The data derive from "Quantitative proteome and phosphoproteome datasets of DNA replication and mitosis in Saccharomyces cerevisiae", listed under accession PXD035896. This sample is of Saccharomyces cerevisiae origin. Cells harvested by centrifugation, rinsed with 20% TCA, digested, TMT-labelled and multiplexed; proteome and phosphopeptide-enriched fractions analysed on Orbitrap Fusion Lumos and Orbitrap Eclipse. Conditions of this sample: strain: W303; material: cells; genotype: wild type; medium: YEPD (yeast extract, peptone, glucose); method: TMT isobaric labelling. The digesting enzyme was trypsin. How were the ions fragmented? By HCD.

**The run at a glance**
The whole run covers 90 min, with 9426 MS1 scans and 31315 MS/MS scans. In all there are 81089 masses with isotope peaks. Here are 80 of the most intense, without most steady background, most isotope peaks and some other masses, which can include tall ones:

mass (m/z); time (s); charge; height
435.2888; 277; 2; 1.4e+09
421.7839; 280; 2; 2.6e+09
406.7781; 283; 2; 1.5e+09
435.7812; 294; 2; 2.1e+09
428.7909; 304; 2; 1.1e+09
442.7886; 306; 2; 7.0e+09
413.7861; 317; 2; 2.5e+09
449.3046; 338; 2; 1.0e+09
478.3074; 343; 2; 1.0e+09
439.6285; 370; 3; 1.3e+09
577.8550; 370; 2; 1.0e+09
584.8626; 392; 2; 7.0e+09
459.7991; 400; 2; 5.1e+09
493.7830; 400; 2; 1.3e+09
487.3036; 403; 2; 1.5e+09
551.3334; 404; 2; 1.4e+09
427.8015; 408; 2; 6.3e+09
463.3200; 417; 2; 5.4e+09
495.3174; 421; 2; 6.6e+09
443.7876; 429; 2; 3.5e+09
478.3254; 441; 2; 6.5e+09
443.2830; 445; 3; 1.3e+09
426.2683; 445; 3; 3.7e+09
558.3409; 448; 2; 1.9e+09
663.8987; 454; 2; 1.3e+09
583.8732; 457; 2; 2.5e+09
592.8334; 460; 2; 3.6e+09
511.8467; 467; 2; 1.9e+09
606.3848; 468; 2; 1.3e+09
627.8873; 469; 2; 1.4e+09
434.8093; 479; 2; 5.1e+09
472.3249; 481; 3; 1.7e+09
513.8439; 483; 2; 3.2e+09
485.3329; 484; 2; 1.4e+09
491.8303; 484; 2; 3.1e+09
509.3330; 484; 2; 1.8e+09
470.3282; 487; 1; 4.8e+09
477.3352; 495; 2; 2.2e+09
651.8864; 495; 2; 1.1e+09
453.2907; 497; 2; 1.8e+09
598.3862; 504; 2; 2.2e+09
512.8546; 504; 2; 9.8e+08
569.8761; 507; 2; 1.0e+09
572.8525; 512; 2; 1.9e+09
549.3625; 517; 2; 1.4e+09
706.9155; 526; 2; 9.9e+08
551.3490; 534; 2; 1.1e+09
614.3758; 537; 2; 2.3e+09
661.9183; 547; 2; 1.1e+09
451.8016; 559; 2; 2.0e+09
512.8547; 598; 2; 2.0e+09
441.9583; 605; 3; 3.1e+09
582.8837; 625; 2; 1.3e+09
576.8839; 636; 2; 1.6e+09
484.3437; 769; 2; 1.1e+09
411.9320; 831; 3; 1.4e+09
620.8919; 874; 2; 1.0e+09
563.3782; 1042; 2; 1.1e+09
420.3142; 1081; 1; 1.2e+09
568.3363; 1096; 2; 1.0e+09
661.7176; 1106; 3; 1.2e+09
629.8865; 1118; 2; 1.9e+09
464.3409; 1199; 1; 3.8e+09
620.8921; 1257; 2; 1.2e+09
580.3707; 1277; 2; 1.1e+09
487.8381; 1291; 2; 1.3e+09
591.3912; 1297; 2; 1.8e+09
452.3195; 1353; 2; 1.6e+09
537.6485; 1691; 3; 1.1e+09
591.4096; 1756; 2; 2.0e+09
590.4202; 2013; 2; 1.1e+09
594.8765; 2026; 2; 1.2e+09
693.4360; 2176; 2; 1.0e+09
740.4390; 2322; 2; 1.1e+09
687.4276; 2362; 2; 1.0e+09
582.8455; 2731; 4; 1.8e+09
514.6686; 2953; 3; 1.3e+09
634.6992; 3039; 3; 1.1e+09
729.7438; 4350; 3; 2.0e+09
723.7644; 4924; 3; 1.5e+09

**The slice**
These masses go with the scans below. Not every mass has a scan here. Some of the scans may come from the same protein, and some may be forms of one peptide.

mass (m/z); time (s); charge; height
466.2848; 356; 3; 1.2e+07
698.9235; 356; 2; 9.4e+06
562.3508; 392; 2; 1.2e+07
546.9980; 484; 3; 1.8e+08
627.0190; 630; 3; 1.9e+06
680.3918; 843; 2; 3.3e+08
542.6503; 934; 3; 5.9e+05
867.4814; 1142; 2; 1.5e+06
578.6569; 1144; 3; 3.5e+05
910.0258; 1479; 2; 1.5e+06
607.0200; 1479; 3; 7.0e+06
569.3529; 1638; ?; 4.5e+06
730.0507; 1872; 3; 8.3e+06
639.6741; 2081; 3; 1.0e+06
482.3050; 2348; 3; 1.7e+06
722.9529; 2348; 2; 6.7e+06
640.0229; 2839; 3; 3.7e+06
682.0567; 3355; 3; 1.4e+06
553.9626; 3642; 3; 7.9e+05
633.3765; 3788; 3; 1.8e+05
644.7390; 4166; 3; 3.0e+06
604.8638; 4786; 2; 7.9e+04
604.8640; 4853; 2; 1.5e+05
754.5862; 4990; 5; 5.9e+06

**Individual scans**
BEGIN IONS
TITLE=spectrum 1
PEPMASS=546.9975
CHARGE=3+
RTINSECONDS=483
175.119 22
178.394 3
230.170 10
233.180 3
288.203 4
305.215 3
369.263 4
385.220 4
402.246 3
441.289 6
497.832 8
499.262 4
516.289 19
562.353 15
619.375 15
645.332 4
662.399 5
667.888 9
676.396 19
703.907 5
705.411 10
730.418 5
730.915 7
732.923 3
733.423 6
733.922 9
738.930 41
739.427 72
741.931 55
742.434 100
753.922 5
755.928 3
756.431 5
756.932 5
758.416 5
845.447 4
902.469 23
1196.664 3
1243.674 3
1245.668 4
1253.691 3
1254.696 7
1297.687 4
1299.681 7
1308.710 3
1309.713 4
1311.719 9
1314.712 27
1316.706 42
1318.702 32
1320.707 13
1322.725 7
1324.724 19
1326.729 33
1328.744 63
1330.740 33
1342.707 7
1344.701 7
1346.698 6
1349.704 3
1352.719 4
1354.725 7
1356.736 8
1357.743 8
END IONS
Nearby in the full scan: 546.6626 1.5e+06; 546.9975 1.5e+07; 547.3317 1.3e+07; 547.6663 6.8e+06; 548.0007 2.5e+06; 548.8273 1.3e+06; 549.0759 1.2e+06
Top candidate: [TMTpro]-K[TMTpro]GSLENNIR
Confidence: confident
Protein: Large ribosomal subunit protein uL16 (RPL10, P41805)
Ions assigned: 175.12 [y(1)] | 288.20 [y(2)] | 305.22 [cleaved tag] | 369.26 [b(1)++] | 385.22 [y(3)-NH3] | 402.25 [y(3)] | 441.29 [b(3)++] | 497.83 [b(4)++] | 499.26 [y(4)-NH3] | 516.29 [y(4)] | 562.35 [b(5)++] | 619.38 [b(6)++] | 645.33 [y(5)] | 667.89 [b(7)-NH3++] | 676.40 [b(7)++] | 758.42 [y(6)] | 845.45 [y(7)] | 902.47 [y(8)]

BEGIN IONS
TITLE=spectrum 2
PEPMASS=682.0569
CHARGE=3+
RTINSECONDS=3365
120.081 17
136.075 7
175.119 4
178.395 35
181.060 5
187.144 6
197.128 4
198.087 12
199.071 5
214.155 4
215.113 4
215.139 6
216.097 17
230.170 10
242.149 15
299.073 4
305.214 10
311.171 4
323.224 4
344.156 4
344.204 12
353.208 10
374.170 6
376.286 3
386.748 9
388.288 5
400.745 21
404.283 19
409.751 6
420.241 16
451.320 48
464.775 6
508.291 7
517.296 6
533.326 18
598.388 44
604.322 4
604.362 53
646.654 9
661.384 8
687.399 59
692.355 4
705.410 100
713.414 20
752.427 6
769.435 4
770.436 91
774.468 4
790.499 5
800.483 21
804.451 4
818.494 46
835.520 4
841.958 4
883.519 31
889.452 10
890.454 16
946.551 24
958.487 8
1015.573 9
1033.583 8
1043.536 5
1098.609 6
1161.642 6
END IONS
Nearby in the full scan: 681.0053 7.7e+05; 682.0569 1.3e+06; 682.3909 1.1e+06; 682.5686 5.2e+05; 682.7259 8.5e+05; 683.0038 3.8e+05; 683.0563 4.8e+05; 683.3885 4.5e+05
Top candidate: [TMTpro]-DLATLQSQIGDFK[TMTpro]
Confidence: confident
Protein: N-terminal acetyltransferase A complex subunit NAT1 (NAT1, P12945)
Ions assigned: 120.08 [F immonium] | 187.14 [int TL-CO] | 197.13 [int TL-H2O] | 198.09 [int QS-H2O] | 214.16 [int LQ-CO] | 215.14 [int TL] | 216.10 [int QS] | 242.15 [int LQ] | 305.21 [cleaved tag] | 344.16 [int QSQ] | 420.24 [b(1)] | 451.32 [y(1)] | 533.33 [b(2)] | 598.39 [y(2)] | 604.36 [b(3)] | 687.40 [b(4)-H2O] | 705.41 [b(4)] | 713.41 [y(3)] | 752.43 [y(4)-H2O] | 770.44 [y(4)] | 790.50 [a(5)] | 800.48 [b(5)-H2O] | 804.45 [y(12)-NH3++] | 818.49 [b(5)] | 883.52 [y(5)] | 946.55 [b(6)] | 1015.57 [b(7)-H2O] | 1033.58 [b(7)] | 1098.61 [y(7)] | 1161.64 [b(8)]

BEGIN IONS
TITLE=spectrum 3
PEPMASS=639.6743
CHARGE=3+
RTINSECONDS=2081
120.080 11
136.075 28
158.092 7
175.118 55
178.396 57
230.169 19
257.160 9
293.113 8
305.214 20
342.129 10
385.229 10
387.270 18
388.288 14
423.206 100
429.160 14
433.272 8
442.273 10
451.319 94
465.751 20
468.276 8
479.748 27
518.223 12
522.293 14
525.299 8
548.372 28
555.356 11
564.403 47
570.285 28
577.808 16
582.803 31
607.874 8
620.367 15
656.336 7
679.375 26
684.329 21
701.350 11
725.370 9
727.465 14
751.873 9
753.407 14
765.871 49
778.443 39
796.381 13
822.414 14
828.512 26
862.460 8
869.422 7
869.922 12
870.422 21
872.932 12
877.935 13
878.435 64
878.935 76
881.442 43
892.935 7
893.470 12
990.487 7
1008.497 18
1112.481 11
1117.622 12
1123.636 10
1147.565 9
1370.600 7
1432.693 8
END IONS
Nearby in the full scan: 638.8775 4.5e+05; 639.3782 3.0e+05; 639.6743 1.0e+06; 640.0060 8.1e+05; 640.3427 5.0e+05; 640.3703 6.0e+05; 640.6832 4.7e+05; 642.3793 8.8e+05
Top candidate: [TMTpro]-YGLDRDDVYELVR
Confidence: confident
Protein: ISWI chromatin-remodeling complex ATPase ISW1 (ISW1, P38144)
Ions assigned: 136.08 [Y immonium] | 158.09 [y(1)-NH3] | 175.12 [y(1)] | 257.16 [y(2)-NH3] | 305.21 [cleaved tag] | 387.27 [y(3)] | 468.28 [b(1)] | 525.30 [b(2)] | 570.29 [b(7)++] | 582.80 [y(9)++] | 620.37 [b(3)-H2O] | 679.38 [y(5)] | 701.35 [b(9)++] | 725.37 [y(12)++] | 753.41 [b(4)] | 765.87 [b(10)++] | 778.44 [y(6)] | 822.41 [b(11)++] | 893.47 [y(7)] | 990.49 [y(8)-H2O] | 1008.50 [y(8)] | 1147.57 [y(9)-NH3] | 1432.69 [y(12)-NH3]

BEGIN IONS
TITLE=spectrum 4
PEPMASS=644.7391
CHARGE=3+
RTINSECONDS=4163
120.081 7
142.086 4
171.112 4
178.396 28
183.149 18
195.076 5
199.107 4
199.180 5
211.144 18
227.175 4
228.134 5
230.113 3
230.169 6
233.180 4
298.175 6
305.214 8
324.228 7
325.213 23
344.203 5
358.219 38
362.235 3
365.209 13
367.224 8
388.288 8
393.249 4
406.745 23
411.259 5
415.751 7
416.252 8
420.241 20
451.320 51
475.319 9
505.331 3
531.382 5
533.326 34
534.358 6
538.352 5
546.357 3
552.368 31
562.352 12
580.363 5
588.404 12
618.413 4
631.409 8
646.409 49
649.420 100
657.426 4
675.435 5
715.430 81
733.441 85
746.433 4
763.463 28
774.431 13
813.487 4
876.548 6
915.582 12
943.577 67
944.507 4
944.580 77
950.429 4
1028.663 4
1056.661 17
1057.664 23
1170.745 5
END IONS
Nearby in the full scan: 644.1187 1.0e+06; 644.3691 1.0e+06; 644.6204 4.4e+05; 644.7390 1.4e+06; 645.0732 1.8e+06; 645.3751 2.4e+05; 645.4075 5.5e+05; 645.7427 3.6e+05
Top candidate: [TMTpro]-DIISPLLLNPTK[TMTpro]
Confidence: confident
Protein: ISWI chromatin-remodeling complex ATPase ISW1 (ISW1, P38144)
Ions assigned: 171.11 [int PT-CO] | 183.15 [int PL-CO] | 199.11 [int PT] | 199.18 [int II-CO] | 211.14 [int PL] | 227.18 [int II] | 228.13 [int LN] | 298.18 [int ISP] | 305.21 [cleaved tag] | 324.23 [int PLL] | 325.21 [y(3)++] | 411.26 [int IISP] | 420.24 [b(1)] | 451.32 [y(1)] | 505.33 [a(2)] | 533.33 [b(2)] | 534.36 [y(2)-H2O] | 552.37 [y(2)] | 618.41 [a(3)] | 631.41 [y(3)-H2O] | 646.41 [b(3)] | 649.42 [y(3)] | 715.43 [b(4)-H2O] | 733.44 [b(4)] | 746.43 [y(4)-NH3] | 763.46 [y(4)] | 876.55 [y(5)] | 915.58 [a(6)] | 943.58 [b(6)] | 944.58 [b(6) 13C] | 1028.66 [a(7)] | 1056.66 [b(7)] | 1057.66 [b(7) 13C]

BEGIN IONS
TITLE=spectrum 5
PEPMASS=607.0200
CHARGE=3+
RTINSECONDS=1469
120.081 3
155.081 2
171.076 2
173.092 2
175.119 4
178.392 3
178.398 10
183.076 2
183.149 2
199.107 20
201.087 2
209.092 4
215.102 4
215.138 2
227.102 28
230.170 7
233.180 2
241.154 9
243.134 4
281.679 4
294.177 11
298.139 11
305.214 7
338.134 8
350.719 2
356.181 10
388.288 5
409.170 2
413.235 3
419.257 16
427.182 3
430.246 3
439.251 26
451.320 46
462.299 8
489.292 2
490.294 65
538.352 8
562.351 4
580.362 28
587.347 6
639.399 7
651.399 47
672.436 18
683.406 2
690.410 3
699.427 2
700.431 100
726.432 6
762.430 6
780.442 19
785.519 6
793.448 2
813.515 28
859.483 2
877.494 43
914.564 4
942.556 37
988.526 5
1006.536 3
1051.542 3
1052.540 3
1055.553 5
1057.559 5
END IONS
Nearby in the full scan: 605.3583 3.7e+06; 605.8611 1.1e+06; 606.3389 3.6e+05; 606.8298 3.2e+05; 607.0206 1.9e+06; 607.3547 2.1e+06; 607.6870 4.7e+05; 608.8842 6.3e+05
Top candidate: [TMTpro]-NAPLIEPEAEK[TMTpro]
Confidence: confident
Protein: Signal transduction protein MDG1 (MDG1, P53885)
Ions assigned: 173.09 [int EA-CO] | 183.08 [int EA-H2O] | 199.11 [int EP-CO] | 201.09 [int EA] | 209.09 [int EP-H2O] | 215.14 [int IE-CO] | 227.10 [int EP] | 243.13 [int IE] | 281.68 [y(2)-H2O++] | 298.14 [int PEA] | 305.21 [cleaved tag] | 419.26 [b(1)] | 427.18 [int EPEA] | 430.25 [y(5)-H2O++] | 439.25 [y(5)++] | 451.32 [y(1)] | 462.30 [a(2)] | 490.29 [b(2)] | 562.35 [y(2)-H2O] | 580.36 [y(2)] | 587.35 [b(3)] | 651.40 [y(3)] | 672.44 [a(4)] | 683.41 [b(4)-NH3] | 700.43 [b(4)] | 762.43 [y(4)-H2O] | 780.44 [y(4)] | 785.52 [a(5)] | 813.52 [b(5)] | 859.48 [y(5)-H2O] | 877.49 [y(5)] | 914.56 [a(6)] | 942.56 [b(6)] | 988.53 [y(6)-H2O] | 1006.54 [y(6)]

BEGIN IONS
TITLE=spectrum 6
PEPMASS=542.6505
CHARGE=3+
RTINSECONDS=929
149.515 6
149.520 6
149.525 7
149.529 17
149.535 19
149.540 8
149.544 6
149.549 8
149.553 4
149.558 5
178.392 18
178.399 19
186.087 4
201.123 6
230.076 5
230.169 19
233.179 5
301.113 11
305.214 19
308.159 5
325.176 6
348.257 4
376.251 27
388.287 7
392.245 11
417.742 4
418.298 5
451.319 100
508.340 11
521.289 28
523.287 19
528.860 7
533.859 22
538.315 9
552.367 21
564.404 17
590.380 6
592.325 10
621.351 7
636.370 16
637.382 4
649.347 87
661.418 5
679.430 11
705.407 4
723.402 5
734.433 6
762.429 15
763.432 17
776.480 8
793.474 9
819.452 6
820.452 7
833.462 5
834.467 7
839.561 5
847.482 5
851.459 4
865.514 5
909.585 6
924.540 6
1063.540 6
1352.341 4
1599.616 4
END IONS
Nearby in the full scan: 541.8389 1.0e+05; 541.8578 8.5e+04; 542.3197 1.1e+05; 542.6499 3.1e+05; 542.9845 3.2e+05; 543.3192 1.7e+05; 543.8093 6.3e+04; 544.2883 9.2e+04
Top candidate: [TMTpro]-SEQIANDIK[TMTpro]
Confidence: confident
Protein: N-terminal acetyltransferase A complex subunit NAT1 (NAT1, P12945)
Ions assigned: 301.11 [int AND] | 305.21 [cleaved tag] | 392.25 [b(1)] | 451.32 [y(1)] | 521.29 [b(2)] | 564.40 [y(2)] | 621.35 [a(3)] | 649.35 [b(3)] | 661.42 [y(3)-H2O] | 679.43 [y(3)] | 734.43 [a(4)] | 762.43 [b(4)] | 793.47 [y(4)] | 833.46 [b(5)] | 847.48 [y(5)-NH3]

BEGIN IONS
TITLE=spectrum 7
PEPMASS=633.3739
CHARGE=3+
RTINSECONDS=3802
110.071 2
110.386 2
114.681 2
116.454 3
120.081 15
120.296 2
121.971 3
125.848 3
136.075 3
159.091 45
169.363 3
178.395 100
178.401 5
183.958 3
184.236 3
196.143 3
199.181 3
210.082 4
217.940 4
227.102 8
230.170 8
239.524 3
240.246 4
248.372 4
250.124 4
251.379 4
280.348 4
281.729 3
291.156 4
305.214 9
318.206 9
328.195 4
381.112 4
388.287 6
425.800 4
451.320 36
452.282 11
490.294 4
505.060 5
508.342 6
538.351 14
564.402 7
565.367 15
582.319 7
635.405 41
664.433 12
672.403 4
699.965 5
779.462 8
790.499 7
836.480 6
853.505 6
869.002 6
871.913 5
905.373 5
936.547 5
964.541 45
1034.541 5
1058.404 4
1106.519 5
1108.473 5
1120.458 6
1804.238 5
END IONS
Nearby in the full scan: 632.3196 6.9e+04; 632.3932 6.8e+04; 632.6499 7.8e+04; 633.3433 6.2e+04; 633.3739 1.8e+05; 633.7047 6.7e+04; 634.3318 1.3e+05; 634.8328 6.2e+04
Top candidate: [TMTpro]-FIVDGQWLPSK[TMTpro]
Confidence: confident
Protein: Signal transduction protein MDG1 (MDG1, P53885)
Ions assigned: 120.08 [F immonium] | 159.09 [W immonium] | 305.21 [cleaved tag] | 318.21 [y(3)++] | 451.32 [y(1)] | 452.28 [b(1)] | 538.35 [y(2)] | 565.37 [b(2)] | 635.41 [y(3)] | 664.43 [b(3)] | 779.46 [b(4)] | 836.48 [b(5)] | 936.55 [a(6)] | 964.54 [b(6)]

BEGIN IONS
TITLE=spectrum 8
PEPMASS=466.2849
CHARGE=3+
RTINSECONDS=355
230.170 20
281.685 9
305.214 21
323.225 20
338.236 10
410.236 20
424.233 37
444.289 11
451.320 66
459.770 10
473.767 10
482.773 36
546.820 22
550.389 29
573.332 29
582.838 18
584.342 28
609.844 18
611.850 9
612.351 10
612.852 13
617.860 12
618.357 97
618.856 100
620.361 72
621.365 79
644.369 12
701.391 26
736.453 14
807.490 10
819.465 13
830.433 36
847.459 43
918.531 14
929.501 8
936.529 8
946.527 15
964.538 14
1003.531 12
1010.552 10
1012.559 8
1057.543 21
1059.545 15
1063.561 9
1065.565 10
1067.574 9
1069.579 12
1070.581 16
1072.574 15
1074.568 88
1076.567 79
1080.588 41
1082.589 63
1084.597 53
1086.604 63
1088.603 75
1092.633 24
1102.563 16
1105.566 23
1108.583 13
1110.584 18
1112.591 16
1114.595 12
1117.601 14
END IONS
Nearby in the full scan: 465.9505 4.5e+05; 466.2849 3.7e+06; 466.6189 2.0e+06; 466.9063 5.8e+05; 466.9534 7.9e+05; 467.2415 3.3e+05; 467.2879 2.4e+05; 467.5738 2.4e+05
Top candidate: [TMTpro]-REAGEVK[TMTpro]
Confidence: confident
Protein: Large ribosomal subunit protein uL16 (RPL10, P41805)
Ions assigned: 305.21 [cleaved tag] | 424.23 [b(5)++] | 451.32 [y(1)] | 473.77 [b(6)++] | 550.39 [y(2)] | 573.33 [b(2)-NH3] | 644.37 [b(3)-NH3] | 701.39 [b(4)-NH3] | 736.45 [y(4)] | 807.49 [y(5)] | 819.47 [a(5)] | 830.43 [b(5)-NH3] | 847.46 [b(5)] | 918.53 [a(6)] | 929.50 [b(6)-NH3] | 936.53 [y(6)] | 946.53 [b(6)]

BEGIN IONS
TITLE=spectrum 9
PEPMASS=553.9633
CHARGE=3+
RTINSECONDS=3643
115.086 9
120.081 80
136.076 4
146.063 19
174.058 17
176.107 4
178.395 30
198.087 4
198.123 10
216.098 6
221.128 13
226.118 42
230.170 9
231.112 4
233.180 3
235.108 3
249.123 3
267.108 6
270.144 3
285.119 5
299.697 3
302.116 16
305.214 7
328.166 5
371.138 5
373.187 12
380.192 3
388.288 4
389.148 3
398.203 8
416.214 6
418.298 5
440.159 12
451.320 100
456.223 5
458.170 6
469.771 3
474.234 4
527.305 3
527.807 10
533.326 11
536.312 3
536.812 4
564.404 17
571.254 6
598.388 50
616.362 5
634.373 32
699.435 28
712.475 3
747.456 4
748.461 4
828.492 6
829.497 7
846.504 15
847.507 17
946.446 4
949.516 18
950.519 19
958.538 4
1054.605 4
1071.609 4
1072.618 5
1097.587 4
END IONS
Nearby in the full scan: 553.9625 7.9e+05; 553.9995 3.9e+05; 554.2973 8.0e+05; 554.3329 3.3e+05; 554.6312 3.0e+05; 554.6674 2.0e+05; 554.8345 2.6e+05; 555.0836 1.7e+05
Top candidate: [Acetyl]-MQSSLPQFTFK[TMTpro]
Confidence: confident
Protein: Signal transduction protein MDG1 (MDG1, P53885)
Ions assigned: 120.08 [F immonium] | 146.06 [a(1)] | 174.06 [b(1)] | 198.09 [int QS-H2O] | 198.12 [int PQ-CO] | 216.10 [int QS] | 221.13 [int FT-CO] | 226.12 [int PQ] | 231.11 [int FT-H2O] | 249.12 [int FT] | 299.70 [y(2)++] | 302.12 [b(2)] | 305.21 [cleaved tag] | 371.14 [b(3)-H2O] | 373.19 [int PQF] | 389.15 [b(3)] | 416.21 [int QSSL] | 451.32 [y(1)] | 458.17 [b(4)-H2O] | 474.23 [int PQFT] | 527.31 [y(6)-H2O++] | 536.31 [y(6)++] | 571.25 [b(5)-H2O] | 598.39 [y(2)] | 699.44 [y(3)] | 828.49 [y(4)-H2O] | 846.50 [y(4)] | 1071.61 [y(6)] | 1072.62 [y(6) 13C]

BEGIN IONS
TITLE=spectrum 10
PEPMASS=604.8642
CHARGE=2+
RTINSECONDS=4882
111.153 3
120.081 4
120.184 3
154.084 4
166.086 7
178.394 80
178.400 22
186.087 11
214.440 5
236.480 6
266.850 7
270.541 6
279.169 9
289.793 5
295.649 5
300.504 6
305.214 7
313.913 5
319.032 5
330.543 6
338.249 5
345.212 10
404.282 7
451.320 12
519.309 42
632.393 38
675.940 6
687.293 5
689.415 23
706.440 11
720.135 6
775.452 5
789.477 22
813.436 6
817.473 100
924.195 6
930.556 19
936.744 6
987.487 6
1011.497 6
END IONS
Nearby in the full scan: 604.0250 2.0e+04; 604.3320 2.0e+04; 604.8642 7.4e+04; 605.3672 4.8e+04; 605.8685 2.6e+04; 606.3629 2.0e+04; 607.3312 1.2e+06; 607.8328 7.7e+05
Top candidate: [TMTpro]-VDIGQIIF
Confidence: confident
Protein: Large ribosomal subunit protein uL16 (RPL10, P41805)
Ions assigned: 120.08 [F immonium] | 166.09 [y(1)] | 186.09 [int GQ] | 279.17 [y(2)] | 305.21 [cleaved tag] | 404.28 [b(1)] | 519.31 [b(2)] | 632.39 [b(3)] | 689.42 [b(4)] | 789.48 [a(5)] | 817.47 [b(5)] | 930.56 [b(6)]

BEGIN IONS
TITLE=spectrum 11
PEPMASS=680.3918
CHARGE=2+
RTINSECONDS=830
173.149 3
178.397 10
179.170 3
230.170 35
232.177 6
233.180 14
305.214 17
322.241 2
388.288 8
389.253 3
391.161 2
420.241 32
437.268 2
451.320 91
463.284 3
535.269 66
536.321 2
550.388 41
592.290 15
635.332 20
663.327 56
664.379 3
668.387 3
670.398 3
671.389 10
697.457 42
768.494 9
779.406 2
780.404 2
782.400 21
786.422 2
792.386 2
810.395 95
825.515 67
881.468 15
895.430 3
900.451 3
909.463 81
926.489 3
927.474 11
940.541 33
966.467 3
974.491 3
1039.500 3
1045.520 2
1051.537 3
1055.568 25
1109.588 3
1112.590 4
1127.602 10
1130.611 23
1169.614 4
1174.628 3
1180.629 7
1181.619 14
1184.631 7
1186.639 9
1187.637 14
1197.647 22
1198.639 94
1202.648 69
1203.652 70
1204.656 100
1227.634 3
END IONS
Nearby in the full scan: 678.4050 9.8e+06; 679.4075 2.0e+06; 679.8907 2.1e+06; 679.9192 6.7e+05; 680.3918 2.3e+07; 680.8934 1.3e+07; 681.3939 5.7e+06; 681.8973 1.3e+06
Top candidate: [TMTpro]-DDGAFVK[TMTpro]
Confidence: confident
Protein: Large ribosomal subunit protein uL16 (RPL10, P41805)
Ions assigned: 305.21 [cleaved tag] | 391.16 [int DGAF] | 420.24 [b(1)] | 451.32 [y(1)] | 535.27 [b(2)] | 550.39 [y(2)] | 592.29 [b(3)] | 635.33 [a(4)] | 663.33 [b(4)] | 671.39 [parent-H2O++] | 697.46 [y(3)] | 768.49 [y(4)] | 782.40 [a(5)] | 792.39 [b(5)-H2O] | 810.40 [b(5)] | 825.52 [y(5)] | 881.47 [a(6)] | 909.46 [b(6)] | 940.54 [y(6)]

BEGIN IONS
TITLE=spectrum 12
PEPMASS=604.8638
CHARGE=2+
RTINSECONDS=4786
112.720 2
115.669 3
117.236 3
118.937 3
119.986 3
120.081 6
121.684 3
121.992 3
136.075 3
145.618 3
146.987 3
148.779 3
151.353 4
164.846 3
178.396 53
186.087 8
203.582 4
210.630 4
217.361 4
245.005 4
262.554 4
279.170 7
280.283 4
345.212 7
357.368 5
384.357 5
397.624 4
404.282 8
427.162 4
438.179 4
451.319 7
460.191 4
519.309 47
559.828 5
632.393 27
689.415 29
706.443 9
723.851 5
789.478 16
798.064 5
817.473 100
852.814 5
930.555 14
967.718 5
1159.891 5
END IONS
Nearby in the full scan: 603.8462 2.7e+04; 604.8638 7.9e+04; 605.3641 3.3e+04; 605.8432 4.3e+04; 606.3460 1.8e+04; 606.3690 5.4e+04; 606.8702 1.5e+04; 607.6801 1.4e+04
The same precursor as scan 10, but 2 min earlier. Recurring here: scan 10's b(1), b(2), b(3), b(4), b(5), b(6) and y(2).
Top candidate: [TMTpro]-VDIGQIIF
Confidence: confident
Protein: Large ribosomal subunit protein uL16 (RPL10, P41805)
Ions assigned: 120.08 [F immonium] | 186.09 [int GQ] | 279.17 [y(2)] | 404.28 [b(1)] | 519.31 [b(2)] | 632.39 [b(3)] | 689.42 [b(4)] | 789.48 [a(5)] | 817.47 [b(5)] | 930.56 [b(6)]

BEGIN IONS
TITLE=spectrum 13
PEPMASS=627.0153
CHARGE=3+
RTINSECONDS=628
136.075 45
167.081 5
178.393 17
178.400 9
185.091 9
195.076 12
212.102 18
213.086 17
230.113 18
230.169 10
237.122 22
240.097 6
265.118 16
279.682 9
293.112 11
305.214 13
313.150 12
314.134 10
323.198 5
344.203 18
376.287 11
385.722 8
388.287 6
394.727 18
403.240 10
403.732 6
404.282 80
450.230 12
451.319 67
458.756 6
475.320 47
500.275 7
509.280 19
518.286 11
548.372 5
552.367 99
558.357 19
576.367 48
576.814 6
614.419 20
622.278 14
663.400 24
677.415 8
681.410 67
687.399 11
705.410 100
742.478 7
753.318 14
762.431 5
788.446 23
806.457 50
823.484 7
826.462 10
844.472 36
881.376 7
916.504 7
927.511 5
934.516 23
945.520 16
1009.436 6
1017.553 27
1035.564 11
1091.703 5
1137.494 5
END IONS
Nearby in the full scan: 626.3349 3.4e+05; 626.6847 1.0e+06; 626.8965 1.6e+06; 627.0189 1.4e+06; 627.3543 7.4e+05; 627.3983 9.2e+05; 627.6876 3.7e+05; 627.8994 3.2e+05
Top candidate: [TMTpro]-VATETQTYETK[TMTpro]
Confidence: confident
Protein: Signal transduction protein MDG1 (MDG1, P53885)
Ions assigned: 136.08 [Y immonium] | 212.10 [int TQ-H2O] | 230.11 [int TQ] | 237.12 [int TY-CO] | 265.12 [int TY] | 293.11 [int YE] | 305.21 [cleaved tag] | 376.29 [a(1)] | 404.28 [b(1)] | 451.32 [y(1)] | 475.32 [b(2)] | 548.37 [a(3)] | 552.37 [y(2)] | 558.36 [b(3)-H2O] | 576.37 [b(3)] | 663.40 [y(3)-H2O] | 677.42 [a(4)] | 681.41 [y(3)] | 687.40 [b(4)-H2O] | 705.41 [b(4)] | 788.45 [b(5)-H2O] | 806.46 [b(5)] | 826.46 [y(4)-H2O] | 844.47 [y(4)] | 916.50 [b(6)-H2O] | 927.51 [y(5)-H2O] | 934.52 [b(6)] | 945.52 [y(5)] | 1017.55 [b(7)-H2O] | 1035.56 [b(7)]

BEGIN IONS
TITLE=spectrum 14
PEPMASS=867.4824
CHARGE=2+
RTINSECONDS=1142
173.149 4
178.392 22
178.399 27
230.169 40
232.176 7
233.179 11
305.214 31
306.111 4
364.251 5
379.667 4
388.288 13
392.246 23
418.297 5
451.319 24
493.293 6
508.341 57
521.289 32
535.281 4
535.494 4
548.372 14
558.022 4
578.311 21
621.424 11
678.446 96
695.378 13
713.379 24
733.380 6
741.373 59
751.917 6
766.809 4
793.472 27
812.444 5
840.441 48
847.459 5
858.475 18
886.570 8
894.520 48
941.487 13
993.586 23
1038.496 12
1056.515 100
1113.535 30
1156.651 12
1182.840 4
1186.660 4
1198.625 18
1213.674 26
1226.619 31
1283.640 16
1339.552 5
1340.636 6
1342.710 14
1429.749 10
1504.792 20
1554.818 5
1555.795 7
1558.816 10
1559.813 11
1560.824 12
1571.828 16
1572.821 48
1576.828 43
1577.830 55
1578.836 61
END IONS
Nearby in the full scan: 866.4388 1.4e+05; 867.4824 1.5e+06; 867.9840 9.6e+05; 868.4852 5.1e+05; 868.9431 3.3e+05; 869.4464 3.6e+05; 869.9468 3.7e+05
Top candidate: [TMTpro]-SEGYVTDGLGK[TMTpro]
Confidence: confident
Protein: Signal transduction protein MDG1 (MDG1, P53885)
Ions assigned: 305.21 [cleaved tag] | 364.25 [a(1)] | 392.25 [b(1)] | 451.32 [y(1)] | 493.29 [a(2)] | 508.34 [y(2)] | 521.29 [b(2)] | 578.31 [b(3)] | 621.42 [y(3)] | 678.45 [y(4)] | 713.38 [a(4)] | 741.37 [b(4)] | 793.47 [y(5)] | 812.44 [a(5)] | 840.44 [b(5)] | 858.48 [parent-H2O++] | 894.52 [y(6)] | 941.49 [b(6)] | 993.59 [y(7)] | 1038.50 [b(7)-H2O] | 1056.52 [b(7)] | 1113.54 [b(8)] | 1156.65 [y(8)] | 1198.63 [a(9)] | 1213.67 [y(9)] | 1226.62 [b(9)] | 1283.64 [b(10)] | 1342.71 [y(10)]

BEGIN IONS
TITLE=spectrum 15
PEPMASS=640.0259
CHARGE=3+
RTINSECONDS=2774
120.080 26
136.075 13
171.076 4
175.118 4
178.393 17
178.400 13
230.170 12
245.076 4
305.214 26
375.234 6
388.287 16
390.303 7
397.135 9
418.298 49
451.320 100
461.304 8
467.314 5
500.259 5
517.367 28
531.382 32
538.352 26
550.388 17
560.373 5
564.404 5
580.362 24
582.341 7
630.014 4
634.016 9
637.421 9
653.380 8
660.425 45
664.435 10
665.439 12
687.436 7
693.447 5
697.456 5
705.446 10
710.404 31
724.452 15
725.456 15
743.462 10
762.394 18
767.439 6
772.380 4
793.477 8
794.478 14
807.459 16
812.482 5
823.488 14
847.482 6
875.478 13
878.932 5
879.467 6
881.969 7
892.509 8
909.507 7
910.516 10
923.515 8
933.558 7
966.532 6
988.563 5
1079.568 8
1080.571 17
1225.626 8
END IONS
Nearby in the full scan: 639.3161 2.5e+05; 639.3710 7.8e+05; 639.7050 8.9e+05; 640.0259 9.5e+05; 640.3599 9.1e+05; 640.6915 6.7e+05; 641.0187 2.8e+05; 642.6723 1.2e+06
Top candidate: [TMTpro]-LYELSAEDLEK[TMTpro]
Confidence: confident
Protein: Signal transduction protein MDG1 (MDG1, P53885)
Ions assigned: 136.08 [Y immonium] | 305.21 [cleaved tag] | 390.30 [a(1)] | 418.30 [b(1)] | 451.32 [y(1)] | 580.36 [y(2)] | 693.45 [y(3)] | 710.40 [b(3)] | 823.49 [b(4)] | 892.51 [b(5)-H2O] | 910.52 [b(5)] | 1225.63 [b(8)]

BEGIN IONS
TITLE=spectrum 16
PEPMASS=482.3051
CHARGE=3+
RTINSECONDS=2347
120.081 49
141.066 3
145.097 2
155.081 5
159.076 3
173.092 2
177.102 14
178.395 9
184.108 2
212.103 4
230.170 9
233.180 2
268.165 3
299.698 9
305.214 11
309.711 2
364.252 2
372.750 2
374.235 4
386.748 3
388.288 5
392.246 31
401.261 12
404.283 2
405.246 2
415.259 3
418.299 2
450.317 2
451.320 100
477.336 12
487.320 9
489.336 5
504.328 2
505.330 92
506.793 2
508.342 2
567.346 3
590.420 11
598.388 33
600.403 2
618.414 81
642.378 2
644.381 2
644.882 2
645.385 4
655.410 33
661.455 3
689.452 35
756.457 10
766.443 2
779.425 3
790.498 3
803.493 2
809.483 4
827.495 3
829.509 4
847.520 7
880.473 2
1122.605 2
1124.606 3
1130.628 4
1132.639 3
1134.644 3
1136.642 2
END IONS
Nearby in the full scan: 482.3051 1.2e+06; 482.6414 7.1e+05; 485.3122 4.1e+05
Top candidate: [TMTpro]-SLLATGFK[TMTpro]
Confidence: confident
Protein: Multifunctional protein URA2 (URA2, P07259)
Ions assigned: 120.08 [F immonium] | 141.07 [int TG-H2O] | 145.10 [int AT-CO] | 155.08 [int AT-H2O] | 159.08 [int TG] | 173.09 [int AT] | 299.70 [y(2)++] | 305.21 [cleaved tag] | 364.25 [a(1)] | 392.25 [b(1)] | 405.25 [y(5)-H2O++] | 451.32 [y(1)] | 477.34 [a(2)] | 487.32 [b(2)-H2O] | 505.33 [b(2)] | 590.42 [a(3)] | 598.39 [y(2)] | 600.40 [b(3)-H2O] | 618.41 [b(3)] | 655.41 [y(3)] | 661.46 [a(4)] | 689.45 [b(4)] | 756.46 [y(4)] | 790.50 [b(5)] | 809.48 [y(5)-H2O] | 827.50 [y(5)] | 829.51 [b(6)-H2O] | 847.52 [b(6)]

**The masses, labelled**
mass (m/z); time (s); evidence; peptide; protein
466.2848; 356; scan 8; [TMTpro]-REAGEVK[TMTpro]; RPL10
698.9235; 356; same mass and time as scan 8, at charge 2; [TMTpro]-REAGEVK[TMTpro]; RPL10
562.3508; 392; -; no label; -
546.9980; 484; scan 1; [TMTpro]-K[TMTpro]GSLENNIR; RPL10
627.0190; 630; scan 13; [TMTpro]-VATETQTYETK[TMTpro]; MDG1
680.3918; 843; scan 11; [TMTpro]-DDGAFVK[TMTpro]; RPL10
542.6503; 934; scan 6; [TMTpro]-SEQIANDIK[TMTpro]; NAT1
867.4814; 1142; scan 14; [TMTpro]-SEGYVTDGLGK[TMTpro]; MDG1
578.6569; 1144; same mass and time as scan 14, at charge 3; [TMTpro]-SEGYVTDGLGK[TMTpro]; MDG1
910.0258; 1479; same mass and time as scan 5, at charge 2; [TMTpro]-NAPLIEPEAEK[TMTpro]; MDG1
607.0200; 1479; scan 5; [TMTpro]-NAPLIEPEAEK[TMTpro]; MDG1
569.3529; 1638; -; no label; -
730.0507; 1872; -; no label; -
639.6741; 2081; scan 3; [TMTpro]-YGLDRDDVYELVR; ISW1
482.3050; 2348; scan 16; [TMTpro]-SLLATGFK[TMTpro]; URA2
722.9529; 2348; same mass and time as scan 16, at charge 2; [TMTpro]-SLLATGFK[TMTpro]; URA2
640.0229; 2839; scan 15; [TMTpro]-LYELSAEDLEK[TMTpro]; MDG1
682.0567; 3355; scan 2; [TMTpro]-DLATLQSQIGDFK[TMTpro]; NAT1
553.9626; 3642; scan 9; [Acetyl]-MQSSLPQFTFK[TMTpro]; MDG1
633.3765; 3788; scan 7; [TMTpro]-FIVDGQWLPSK[TMTpro]; MDG1
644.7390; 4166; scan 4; [TMTpro]-DIISPLLLNPTK[TMTpro]; ISW1
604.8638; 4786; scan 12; [TMTpro]-VDIGQIIF; RPL10
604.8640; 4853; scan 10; [TMTpro]-VDIGQIIF; RPL10
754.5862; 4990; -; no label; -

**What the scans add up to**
- Scans 1, 8, 10, 11 and 12: 4 peptides of Large ribosomal subunit protein uL16 (RPL10, P41805). These scans cover residues 129-136, 185-198 and 203-211 of its 221 residues.
- Scans 2 and 6: 2 peptides of N-terminal acetyltransferase A complex subunit NAT1 (NAT1, P12945). These scans cover residues 130-142 and 533-541 of its 854 residues.
- Scans 3 and 4: 2 peptides of ISWI chromatin-remodeling complex ATPase ISW1 (ISW1, P38144). These scans cover residues 757-768 and 1007-1019 of its 1129 residues.
- Scans 5, 7, 9, 13, 14 and 15: 6 peptides of Signal transduction protein MDG1 (MDG1, P53885). These scans cover residues 1-11, 61-71, 114-124, 211-221, 229-239 and 304-314 of its 366 residues.